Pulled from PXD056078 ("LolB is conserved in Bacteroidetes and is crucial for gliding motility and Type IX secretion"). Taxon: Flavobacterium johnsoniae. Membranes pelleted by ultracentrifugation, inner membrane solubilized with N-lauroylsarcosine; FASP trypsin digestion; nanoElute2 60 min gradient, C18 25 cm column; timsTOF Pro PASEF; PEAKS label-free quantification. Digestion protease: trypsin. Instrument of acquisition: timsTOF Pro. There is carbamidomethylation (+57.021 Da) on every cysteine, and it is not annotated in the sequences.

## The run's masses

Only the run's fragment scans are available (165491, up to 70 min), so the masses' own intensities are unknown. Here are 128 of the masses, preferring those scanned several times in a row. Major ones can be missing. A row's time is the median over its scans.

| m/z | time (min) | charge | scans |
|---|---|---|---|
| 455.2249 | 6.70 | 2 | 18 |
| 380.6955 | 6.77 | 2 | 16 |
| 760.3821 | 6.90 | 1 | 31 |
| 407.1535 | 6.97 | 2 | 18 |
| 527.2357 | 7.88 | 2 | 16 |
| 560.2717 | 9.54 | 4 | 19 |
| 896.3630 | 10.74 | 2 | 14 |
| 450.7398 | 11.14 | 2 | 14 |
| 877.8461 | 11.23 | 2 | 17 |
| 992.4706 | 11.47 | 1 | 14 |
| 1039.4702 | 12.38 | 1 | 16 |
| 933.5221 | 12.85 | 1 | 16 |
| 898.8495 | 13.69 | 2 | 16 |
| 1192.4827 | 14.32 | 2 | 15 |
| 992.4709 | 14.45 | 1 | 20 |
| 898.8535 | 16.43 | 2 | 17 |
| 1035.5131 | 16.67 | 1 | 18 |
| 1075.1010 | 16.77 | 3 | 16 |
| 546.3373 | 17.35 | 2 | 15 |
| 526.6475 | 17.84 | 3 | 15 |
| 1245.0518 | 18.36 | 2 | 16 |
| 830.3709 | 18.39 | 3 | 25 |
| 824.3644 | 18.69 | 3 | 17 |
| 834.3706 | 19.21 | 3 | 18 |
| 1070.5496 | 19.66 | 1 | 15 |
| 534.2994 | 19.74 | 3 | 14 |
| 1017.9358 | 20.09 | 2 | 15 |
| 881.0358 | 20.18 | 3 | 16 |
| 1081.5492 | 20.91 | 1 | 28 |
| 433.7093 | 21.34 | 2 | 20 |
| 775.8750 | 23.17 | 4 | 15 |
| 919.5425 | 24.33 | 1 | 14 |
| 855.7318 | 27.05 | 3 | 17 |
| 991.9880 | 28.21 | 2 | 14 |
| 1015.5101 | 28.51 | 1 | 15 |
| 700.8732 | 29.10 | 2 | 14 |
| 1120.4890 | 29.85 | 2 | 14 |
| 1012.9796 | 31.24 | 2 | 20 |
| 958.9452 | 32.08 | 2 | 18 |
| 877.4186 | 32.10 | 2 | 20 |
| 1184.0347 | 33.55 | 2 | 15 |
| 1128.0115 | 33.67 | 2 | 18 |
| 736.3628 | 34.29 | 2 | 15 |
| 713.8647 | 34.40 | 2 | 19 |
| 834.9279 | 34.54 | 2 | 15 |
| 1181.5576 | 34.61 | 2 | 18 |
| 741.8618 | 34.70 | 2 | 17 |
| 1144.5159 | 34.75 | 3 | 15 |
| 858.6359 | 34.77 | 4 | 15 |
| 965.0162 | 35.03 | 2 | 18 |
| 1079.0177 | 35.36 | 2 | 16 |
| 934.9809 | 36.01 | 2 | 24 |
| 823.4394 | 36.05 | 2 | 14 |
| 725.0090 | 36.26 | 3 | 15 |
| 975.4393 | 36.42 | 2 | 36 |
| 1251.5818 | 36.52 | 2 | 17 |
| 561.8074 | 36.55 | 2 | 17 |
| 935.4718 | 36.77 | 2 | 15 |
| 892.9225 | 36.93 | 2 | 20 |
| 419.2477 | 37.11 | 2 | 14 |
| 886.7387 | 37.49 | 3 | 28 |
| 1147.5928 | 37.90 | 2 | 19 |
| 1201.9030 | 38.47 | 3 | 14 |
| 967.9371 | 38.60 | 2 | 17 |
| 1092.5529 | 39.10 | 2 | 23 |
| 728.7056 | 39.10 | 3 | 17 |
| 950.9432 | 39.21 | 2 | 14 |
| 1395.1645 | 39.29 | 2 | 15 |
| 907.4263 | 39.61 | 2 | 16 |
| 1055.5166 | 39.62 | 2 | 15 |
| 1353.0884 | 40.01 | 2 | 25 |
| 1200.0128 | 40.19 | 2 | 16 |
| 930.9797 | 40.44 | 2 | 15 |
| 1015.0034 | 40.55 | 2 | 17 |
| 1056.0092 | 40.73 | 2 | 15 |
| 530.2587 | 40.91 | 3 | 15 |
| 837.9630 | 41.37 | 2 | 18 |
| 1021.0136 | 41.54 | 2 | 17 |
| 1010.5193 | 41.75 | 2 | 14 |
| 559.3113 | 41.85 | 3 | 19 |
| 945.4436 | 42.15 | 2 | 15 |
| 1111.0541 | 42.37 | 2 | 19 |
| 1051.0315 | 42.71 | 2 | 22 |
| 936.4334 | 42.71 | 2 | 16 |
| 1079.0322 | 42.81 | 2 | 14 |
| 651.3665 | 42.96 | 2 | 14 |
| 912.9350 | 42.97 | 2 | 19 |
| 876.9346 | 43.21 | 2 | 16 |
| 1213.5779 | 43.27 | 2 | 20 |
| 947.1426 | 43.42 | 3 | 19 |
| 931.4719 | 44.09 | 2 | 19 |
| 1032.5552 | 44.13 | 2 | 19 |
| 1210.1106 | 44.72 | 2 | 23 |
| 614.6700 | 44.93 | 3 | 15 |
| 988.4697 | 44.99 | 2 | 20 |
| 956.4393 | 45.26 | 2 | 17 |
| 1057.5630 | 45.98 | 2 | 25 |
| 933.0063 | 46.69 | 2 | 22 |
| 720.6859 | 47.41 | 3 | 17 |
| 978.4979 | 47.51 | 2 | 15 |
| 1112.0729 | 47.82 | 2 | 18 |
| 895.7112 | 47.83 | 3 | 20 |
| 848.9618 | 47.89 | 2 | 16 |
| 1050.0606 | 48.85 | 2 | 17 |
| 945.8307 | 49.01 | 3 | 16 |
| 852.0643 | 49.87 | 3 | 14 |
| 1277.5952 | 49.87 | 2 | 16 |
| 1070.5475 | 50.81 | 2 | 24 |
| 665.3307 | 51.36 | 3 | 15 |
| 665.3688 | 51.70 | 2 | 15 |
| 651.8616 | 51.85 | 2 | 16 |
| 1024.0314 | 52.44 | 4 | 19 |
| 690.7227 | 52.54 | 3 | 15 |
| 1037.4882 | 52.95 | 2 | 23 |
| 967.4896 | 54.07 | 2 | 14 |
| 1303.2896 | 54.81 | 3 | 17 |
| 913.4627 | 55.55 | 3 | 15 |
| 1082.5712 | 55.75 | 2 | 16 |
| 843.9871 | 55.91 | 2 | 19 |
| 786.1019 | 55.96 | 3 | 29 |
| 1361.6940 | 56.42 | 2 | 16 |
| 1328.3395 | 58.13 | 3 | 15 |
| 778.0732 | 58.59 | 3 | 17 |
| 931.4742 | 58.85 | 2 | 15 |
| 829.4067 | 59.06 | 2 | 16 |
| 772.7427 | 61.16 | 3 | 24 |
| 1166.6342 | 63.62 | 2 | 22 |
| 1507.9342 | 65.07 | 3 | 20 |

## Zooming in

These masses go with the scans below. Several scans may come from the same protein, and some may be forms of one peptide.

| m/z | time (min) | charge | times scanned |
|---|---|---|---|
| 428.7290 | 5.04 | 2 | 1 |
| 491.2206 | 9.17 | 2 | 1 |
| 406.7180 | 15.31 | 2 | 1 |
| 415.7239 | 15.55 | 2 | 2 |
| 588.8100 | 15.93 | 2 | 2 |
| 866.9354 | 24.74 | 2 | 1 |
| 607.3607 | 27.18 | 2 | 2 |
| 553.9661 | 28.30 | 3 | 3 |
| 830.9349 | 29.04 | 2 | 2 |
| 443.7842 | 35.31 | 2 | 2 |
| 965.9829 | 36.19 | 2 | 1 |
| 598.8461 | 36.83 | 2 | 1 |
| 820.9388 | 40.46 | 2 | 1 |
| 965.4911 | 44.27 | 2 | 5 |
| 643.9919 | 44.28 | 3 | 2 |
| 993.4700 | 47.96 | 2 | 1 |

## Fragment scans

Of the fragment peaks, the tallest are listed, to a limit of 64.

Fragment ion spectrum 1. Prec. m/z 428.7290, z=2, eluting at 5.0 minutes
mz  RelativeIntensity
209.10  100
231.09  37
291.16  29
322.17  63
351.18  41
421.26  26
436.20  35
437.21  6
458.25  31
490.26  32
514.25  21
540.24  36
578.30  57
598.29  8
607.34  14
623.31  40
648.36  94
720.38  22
First choice: HAVLSDSK (90%)
Assigned peaks:
- y4+, 436.20
- y6+, 648.36
- b2+, 209.10
- b4+, 421.26
- b6+, 623.31

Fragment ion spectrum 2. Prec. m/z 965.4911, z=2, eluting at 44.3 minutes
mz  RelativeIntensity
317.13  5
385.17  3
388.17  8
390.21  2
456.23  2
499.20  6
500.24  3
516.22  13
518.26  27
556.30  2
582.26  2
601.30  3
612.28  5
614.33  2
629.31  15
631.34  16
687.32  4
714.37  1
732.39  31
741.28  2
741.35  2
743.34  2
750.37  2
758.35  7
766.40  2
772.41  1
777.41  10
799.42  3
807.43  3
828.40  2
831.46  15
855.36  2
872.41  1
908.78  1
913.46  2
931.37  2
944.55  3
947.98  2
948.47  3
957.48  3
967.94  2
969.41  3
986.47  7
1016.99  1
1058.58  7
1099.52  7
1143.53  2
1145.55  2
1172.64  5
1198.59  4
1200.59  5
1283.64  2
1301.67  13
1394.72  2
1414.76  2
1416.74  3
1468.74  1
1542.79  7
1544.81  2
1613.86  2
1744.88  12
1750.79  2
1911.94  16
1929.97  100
First choice: NAMAQIENNLVTIENQK (99%)
Assigned peaks:
- y4+, 518.26
- y5+, 631.34
- y6+, 732.39
- y7+, 831.46
- y8+, 944.55
- y9+, 1058.58
- y10+, 1172.64
- y11+, 1301.67
- y12+, 1414.76
- y14+, 1613.86
- y14++, 807.43
- y15+, 1744.88
- b3+, 317.13
- b4+, 388.17
- b5+, 516.22
- b6+, 629.31
- b7+, 758.35
- b8+, 872.41
- b10+, 1099.52
- b11+, 1198.59
- y4-H2O+, 500.24
- y6-H2O+, 714.37
- b5-NH3+, 499.20
- b6-NH3+, 612.28
- b8-NH3+, 855.36
- b9-NH3+, 969.41
- b13-H2O+, 1394.72
- p+, 1929.97

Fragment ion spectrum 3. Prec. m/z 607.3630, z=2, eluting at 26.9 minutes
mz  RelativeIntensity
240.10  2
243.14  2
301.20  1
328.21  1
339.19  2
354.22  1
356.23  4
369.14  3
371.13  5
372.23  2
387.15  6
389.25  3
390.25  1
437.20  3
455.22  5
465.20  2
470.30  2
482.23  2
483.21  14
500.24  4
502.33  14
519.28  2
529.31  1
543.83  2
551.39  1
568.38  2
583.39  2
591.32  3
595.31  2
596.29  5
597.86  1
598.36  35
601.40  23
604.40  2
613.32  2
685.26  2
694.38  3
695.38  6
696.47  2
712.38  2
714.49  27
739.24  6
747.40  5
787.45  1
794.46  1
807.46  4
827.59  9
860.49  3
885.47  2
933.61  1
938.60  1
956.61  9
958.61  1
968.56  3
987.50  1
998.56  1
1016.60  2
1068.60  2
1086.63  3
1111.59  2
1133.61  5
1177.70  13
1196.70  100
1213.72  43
First choice: QEELLVLNKK (99%)
Assigned peaks:
- y3+, 389.25
- y4+, 502.33
- y5+, 601.40
- y5++, 301.20
- y6+, 714.49
- y7+, 827.59
- y8+, 956.61
- b3+, 387.15
- b4+, 500.24
- b5+, 613.32
- b6+, 712.38
- y3-NH3+, 372.23
- y8-H2O+, 938.60
- y8-NH3++, 470.30
- b2-H2O+, 240.10
- b3-H2O+, 369.14
- b4-H2O+, 482.23
- b4-NH3+, 483.21
- b5-H2O+, 595.31
- b5-NH3+, 596.29
- b6-H2O+, 694.38
- b7-H2O+, 807.46
- p-H2O++, 598.36
- p+, 1213.72
- int NK, 243.14
- int LNK, 356.23

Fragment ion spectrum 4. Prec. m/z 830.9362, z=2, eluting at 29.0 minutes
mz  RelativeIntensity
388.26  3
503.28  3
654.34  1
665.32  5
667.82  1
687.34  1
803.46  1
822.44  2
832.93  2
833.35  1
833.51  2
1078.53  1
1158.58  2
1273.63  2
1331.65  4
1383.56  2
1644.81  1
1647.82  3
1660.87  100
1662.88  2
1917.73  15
First choice: VRDIVQGQFDN(+0.98)GLAK (55%) or other (45%)
Assigned peaks:
- y4+, 388.26
- y5+, 503.28
- y10+, 1078.53
- b10+, 1158.58
- b11+, 1273.63
- p+, 1660.87

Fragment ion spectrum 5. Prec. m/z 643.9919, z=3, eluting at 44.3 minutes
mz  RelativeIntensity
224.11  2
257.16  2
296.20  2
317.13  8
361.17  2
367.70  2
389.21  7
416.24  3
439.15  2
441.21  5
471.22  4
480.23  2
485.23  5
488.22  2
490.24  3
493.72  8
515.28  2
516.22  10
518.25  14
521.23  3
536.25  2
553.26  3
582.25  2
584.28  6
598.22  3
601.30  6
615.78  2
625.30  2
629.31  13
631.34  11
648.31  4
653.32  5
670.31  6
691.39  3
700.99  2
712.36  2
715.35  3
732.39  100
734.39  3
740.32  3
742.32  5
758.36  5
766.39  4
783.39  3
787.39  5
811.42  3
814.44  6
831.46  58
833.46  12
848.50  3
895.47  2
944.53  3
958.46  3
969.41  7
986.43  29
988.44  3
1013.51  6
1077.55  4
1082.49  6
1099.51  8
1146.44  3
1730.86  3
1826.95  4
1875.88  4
The same neutral mass as scan 2, in a different charge state and at about the same time. The peaks in common include scan 2's b6+, b7+, b10+, y4+, y5+, y6+, y7+ and y8+.
First choice: NAMAQIENNLVTIENQK (99%)
Assigned peaks:
- y3+, 389.21
- y4+, 518.25
- y5+, 631.34
- y6+, 732.39
- y7+, 831.46
- y7++, 416.24
- y8+, 944.53
- b3+, 317.13
- b5+, 516.22
- b6+, 629.31
- b7+, 758.36
- b9+, 986.43
- b10+, 1099.51
- y6-NH3+, 715.35
- y7-NH3+, 814.44
- b9-NH3+, 969.41
- b10-NH3+, 1082.49

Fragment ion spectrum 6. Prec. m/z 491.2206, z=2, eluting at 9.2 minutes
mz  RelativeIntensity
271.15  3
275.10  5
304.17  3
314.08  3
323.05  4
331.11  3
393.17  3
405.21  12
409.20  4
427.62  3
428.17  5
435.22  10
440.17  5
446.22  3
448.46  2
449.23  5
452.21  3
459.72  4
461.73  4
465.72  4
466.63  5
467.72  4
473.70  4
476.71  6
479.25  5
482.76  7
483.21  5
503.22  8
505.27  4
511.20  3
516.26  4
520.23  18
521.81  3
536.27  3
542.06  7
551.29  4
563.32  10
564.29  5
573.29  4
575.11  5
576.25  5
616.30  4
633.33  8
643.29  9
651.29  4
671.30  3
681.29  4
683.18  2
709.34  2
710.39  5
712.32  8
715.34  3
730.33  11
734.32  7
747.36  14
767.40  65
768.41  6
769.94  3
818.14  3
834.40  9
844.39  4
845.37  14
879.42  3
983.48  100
First choice: M(+15.99)SNIDTER (99%)
Assigned peaks:
- y2+, 304.17
- y3+, 405.21
- y4+, 520.23
- y5+, 633.33
- y6+, 747.36
- y7+, 834.40
- y4-NH3+, 503.22
- y5-NH3+, 616.30
- y6-NH3+, 730.33
- b3-H2O+, 331.11

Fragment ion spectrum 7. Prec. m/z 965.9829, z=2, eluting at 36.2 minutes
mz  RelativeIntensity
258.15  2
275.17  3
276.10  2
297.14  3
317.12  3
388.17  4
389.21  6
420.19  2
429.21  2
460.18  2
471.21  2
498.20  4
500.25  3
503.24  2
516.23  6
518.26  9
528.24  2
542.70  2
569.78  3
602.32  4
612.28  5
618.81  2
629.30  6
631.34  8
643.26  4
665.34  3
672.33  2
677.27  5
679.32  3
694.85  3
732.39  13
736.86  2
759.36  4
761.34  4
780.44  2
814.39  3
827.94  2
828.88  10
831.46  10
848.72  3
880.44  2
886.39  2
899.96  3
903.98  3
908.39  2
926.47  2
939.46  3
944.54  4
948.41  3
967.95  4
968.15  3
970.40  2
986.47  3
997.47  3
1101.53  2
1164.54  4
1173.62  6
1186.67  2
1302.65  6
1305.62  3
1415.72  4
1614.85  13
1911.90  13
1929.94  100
Compared with scan 2, this peptide measures about 0.98 Da heavier. The peaks in common include that scan's b4+, b5+, b6+, y4+, y5+, y6+, y7+ and y8+. Moved by the same mass: scan 2's y10+ to 1173.62, y11+ to 1302.65, y12+ to 1415.72, y14+ to 1614.85.
First choice: NAMAQIENN(+0.98)LVTIENQK (70%) or NAMAQIEN(+0.98)NLVTIENQK (25%)
These differ only in where the modification sits.
Assigned peaks (first sequence):
- y2+, 275.17
- y3+, 389.21
- y4+, 518.26
- y5+, 631.34
- y6+, 732.39
- y7+, 831.46
- y8+, 944.54
- y10+, 1173.62
- y11+, 1302.65
- y12+, 1415.72
- y14+, 1614.85
- b3+, 317.12
- b4+, 388.17
- b5+, 516.23
- b6+, 629.30
- y2-NH3+, 258.15
- y4-H2O+, 500.25
- y16-H2O++, 899.96
- b6-NH3+, 612.28
- b9-NH3+, 970.40

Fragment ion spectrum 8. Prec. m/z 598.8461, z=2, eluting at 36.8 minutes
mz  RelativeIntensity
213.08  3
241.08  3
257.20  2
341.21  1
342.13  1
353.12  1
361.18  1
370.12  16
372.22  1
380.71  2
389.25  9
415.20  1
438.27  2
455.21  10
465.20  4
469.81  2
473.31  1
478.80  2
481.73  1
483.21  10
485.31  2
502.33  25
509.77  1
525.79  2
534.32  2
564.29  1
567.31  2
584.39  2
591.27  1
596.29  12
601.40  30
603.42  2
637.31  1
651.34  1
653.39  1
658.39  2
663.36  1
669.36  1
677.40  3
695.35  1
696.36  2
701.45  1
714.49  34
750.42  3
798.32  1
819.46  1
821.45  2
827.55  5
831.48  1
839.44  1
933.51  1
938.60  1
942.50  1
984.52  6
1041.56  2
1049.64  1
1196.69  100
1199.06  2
Compared with scan 3, the neutral mass is about 17.03 Da lighter. Shared peaks include scan 3's y3+, y4+, y5+ and y6+. Shifted by that mass: scan 3's b3+ to 370.12, b4+ to 483.21, b5+ to 596.29.
First choice: (-17.03)-QEELLVLNKK (99%)
Assigned peaks:
- y3+, 389.25
- y4+, 502.33
- y5+, 601.40
- y6+, 714.49
- b2+, 241.08
- b3+, 370.12
- b4+, 483.21
- b5+, 596.29
- b9++, 525.79
- y2-H2O+, 257.20
- y3-NH3+, 372.22
- y4-NH3+, 485.31
- y8-H2O+, 938.60
- y9-H2O++, 534.32
- b4-H2O+, 465.20
- a3+, 342.13
- a4+, 455.21
- p+, 1196.69

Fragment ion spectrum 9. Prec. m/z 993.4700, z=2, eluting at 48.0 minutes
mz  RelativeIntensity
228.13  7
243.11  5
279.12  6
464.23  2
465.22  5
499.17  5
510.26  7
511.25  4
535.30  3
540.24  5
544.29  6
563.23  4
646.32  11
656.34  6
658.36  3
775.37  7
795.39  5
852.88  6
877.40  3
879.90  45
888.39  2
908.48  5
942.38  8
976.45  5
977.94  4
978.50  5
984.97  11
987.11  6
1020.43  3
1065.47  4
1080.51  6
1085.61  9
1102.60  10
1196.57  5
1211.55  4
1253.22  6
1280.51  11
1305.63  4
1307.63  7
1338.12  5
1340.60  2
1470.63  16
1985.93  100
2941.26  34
First choice: INPSSFEMGDIDGLSFEK (90%)
Assigned peaks:
- y4+, 510.26
- y7+, 795.39
- y8+, 908.48
- y10+, 1080.51
- y11+, 1211.55
- y12+, 1340.60
- y16++, 879.90
- b2+, 228.13
- b6+, 646.32
- b7+, 775.37
- y13-NH3+, 1470.63
- b8-H2O+, 888.39
- p-NH3++, 984.97

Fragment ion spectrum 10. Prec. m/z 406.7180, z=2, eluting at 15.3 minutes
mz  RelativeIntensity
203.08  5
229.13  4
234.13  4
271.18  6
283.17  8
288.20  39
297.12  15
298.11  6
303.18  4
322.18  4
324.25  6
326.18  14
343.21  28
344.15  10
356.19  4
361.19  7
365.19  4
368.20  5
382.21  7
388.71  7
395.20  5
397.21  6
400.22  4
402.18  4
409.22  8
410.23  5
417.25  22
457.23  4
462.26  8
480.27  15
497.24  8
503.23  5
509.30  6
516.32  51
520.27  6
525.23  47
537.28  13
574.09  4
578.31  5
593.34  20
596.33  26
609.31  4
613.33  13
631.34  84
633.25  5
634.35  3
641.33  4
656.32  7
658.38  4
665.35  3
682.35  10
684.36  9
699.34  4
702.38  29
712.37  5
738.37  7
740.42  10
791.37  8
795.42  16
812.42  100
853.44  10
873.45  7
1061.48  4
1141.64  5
First choice: unidentified

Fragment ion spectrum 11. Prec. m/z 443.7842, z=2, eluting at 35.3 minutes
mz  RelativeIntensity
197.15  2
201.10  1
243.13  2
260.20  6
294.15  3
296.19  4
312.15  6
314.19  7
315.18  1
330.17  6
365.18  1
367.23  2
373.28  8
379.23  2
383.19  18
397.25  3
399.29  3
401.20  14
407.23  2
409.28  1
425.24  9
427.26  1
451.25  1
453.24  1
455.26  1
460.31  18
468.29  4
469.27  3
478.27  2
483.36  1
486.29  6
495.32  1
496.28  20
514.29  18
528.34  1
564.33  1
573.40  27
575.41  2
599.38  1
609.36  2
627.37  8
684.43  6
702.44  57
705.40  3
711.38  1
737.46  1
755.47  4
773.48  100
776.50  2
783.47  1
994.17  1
First choice: IAEISLIK (99%)
Assigned peaks:
- y2+, 260.20
- y3+, 373.28
- y4+, 460.31
- y5+, 573.40
- y6+, 702.44
- y7+, 773.48
- b4+, 427.26
- b5+, 514.29
- b6+, 627.37
- y6-H2O+, 684.43
- y7-H2O+, 755.47
- b5-H2O+, 496.28
- b6-H2O+, 609.36
- a5+, 486.29
- a6+, 599.38
- int EI, 243.13
- int EIS-H2O, 312.15
- int EIS, 330.17
- int AEIS, 401.20

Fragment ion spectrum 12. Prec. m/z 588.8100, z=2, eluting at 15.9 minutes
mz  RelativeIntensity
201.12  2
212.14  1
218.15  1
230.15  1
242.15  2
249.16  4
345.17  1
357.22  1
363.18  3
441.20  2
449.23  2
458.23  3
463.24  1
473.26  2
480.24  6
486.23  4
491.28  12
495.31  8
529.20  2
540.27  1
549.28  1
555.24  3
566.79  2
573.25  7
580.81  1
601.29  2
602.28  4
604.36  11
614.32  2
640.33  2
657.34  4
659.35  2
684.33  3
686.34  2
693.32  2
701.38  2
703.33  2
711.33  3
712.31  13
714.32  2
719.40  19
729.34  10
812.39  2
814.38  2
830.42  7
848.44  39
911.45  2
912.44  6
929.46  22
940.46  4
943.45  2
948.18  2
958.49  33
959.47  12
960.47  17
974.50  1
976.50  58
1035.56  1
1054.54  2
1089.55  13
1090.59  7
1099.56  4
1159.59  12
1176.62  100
First choice: SLQEDIKDTK (99%)
Assigned peaks:
- y3+, 363.18
- y4+, 491.28
- y5+, 604.36
- y6+, 719.40
- y7+, 848.44
- y8+, 976.50
- b2+, 201.12
- b4+, 458.23
- b5+, 573.25
- b6+, 686.34
- b8+, 929.46
- y2-H2O+, 230.15
- y3-H2O+, 345.17
- y6-H2O+, 701.38
- y7-H2O+, 830.42
- y8-H2O+, 958.49
- y8-NH3+, 959.47
- y8-NH3++, 480.24
- b4-NH3+, 441.20
- b5-H2O+, 555.24
- b8-H2O+, 911.45
- b8-NH3+, 912.44
- p+, 1176.62
- int LQ, 242.15

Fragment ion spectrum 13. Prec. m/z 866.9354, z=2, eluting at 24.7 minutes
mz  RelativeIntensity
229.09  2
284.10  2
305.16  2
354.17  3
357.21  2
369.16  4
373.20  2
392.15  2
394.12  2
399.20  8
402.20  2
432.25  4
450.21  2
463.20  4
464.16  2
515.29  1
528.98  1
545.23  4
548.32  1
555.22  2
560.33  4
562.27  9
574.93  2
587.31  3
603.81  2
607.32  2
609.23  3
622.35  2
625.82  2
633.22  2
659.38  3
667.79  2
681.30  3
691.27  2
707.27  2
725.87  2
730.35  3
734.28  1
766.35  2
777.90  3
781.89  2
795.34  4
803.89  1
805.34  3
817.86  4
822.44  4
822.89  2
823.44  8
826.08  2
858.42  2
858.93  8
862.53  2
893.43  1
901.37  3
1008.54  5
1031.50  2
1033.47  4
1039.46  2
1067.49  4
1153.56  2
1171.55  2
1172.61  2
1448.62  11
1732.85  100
First choice: VANNYYSVYVQKER (99%)
Assigned peaks:
- y3+, 432.25
- y5+, 659.38
- y6+, 822.44
- y8+, 1008.54
- y12++, 781.89
- b4+, 399.20
- b5+, 562.27
- b5-NH3+, 545.23
- b7-NH3+, 795.34
- b8-H2O+, 893.43
- p-NH3++, 858.42
- p+, 1732.85

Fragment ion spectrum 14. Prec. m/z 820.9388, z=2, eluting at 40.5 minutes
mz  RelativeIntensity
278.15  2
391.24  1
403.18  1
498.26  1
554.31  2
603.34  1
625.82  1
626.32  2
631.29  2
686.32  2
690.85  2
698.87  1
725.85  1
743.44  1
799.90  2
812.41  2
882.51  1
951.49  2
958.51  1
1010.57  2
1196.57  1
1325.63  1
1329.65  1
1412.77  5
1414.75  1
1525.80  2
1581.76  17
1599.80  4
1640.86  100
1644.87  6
First choice: DLSSLDKNTIYLMK (90%)
Assigned peaks:
- y2+, 278.15
- y3+, 391.24
- y4+, 554.31
- y8+, 1010.57
- y12+, 1412.77
- y13+, 1525.80
- b4+, 403.18
- b6+, 631.29
- b11++, 625.82
- b5-H2O+, 498.26
- p-NH3++, 812.41
- p+, 1640.86

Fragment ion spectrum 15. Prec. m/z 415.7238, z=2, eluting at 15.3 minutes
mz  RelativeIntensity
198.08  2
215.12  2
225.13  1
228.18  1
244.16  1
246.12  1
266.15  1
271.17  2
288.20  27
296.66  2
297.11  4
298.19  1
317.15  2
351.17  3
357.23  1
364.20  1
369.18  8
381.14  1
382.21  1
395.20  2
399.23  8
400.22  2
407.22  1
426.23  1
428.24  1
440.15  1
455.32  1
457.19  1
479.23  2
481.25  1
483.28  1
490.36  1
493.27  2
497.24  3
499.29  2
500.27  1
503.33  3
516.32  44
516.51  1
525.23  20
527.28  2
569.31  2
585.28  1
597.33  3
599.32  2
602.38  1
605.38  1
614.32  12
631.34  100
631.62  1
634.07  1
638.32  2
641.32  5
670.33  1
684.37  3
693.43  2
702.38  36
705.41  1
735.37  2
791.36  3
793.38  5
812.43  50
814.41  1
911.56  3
First choice: QADVEIR (98%)
Assigned peaks:
- y2+, 288.20
- y4+, 516.32
- y5+, 631.34
- y6+, 702.38
- y2-NH3+, 271.17
- y3-H2O+, 399.23
- y3-NH3+, 400.22
- y4-NH3+, 499.29
- y5-NH3+, 614.32
- y6-H2O+, 684.37
- b3-H2O+, 297.11
- b5-H2O+, 525.23
- b6-H2O+, 638.32

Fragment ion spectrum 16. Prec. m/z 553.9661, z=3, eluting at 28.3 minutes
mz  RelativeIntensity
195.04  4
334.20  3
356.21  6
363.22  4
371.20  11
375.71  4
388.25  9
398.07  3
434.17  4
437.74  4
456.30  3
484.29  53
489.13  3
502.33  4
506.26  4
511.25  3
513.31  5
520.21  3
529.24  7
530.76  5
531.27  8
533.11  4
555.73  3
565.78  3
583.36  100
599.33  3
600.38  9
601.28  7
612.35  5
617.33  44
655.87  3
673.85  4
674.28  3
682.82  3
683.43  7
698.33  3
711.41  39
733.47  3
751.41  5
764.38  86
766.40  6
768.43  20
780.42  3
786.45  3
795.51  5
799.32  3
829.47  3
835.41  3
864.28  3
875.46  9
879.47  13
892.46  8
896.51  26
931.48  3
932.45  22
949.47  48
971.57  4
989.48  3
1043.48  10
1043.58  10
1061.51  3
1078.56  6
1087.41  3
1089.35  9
First choice: VRDIVQGQFDNGLAK (99%)
Assigned peaks:
- y4+, 388.25
- y6+, 617.33
- y7+, 764.38
- y8+, 892.46
- y9+, 949.47
- b3+, 371.20
- b4+, 484.29
- b5+, 583.36
- b6+, 711.41
- b6++, 356.21
- b7+, 768.43
- b8+, 896.51
- b9+, 1043.58
- y9-H2O+, 931.48
- y9-NH3+, 932.45
- y10-NH3++, 530.76
- b7-NH3+, 751.41
- b7-H2O++, 375.71
- b8-NH3+, 879.47
- int FDNG, 434.17

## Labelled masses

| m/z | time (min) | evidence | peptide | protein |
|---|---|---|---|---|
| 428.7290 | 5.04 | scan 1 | HAVLSDSK | Endonuclease/exonuclease/phosphatase (A5FJM3) |
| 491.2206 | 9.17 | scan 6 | M(+15.99)SNIDTER | Outer membrane protein TolC (A0A1M5H402) |
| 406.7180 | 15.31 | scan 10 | no label | - |
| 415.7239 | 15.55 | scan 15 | QADVEIR | Outer membrane protein TolC (A0A1M5H402) |
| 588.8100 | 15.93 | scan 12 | SLQEDIKDTK | Outer membrane protein TolC (A0A1M5H402) |
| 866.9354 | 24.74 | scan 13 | VANNYYSVYVQKER | Outer membrane protein TolC (A0A1M5H402) |
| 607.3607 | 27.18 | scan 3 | QEELLVLNKK | Outer membrane protein TolC (A0A1M5H402) |
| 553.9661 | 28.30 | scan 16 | VRDIVQGQFDNGLAK | Outer membrane protein TolC (A0A1M5H402) |
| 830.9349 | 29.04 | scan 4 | VRDIVQGQFDN(+0.98)GLAK (uncertain) | Outer membrane protein TolC (A0A1M5H402), if the peptide is right |
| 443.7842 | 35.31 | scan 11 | IAEISLIK | Outer membrane protein TolC (A0A1M5H402) |
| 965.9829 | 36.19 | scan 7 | NAMAQIENN(+0.98)LVTIENQK (site uncertain) | Outer membrane protein TolC (A0A1M5H402) |
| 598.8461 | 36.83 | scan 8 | (-17.03)-QEELLVLNKK | Outer membrane protein TolC (A0A1M5H402) |
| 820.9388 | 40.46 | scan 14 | DLSSLDKNTIYLMK | Putative ABC transport system permease protein (A0A1M6QUW8) |
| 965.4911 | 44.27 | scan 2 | NAMAQIENNLVTIENQK | Outer membrane protein TolC (A0A1M5H402) |
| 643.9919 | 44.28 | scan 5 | NAMAQIENNLVTIENQK | Outer membrane protein TolC (A0A1M5H402) |
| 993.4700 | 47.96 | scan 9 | INPSSFEMGDIDGLSFEK | Putative ABC transport system permease protein (A0A1M6QUW8) |

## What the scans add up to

- Scans 2, 3, 5, 6, 7, 8, 11, 12, 13, 15 and 16: 8 peptides of Outer membrane protein TolC (SAMN05444388_101684, A0A1M5H402). These scans cover residues 147-160, 174-188, 199-206, 264-273, 336-352, 361-377 and 427-434 of its 444 residues. Scan 4 may belong here too.
- Scans 9 and 14: 2 peptides of Putative ABC transport system permease protein (SAMN05444388_101482, A0A1M6QUW8). These scans cover residues 57-70 and 130-147 of its 415 residues.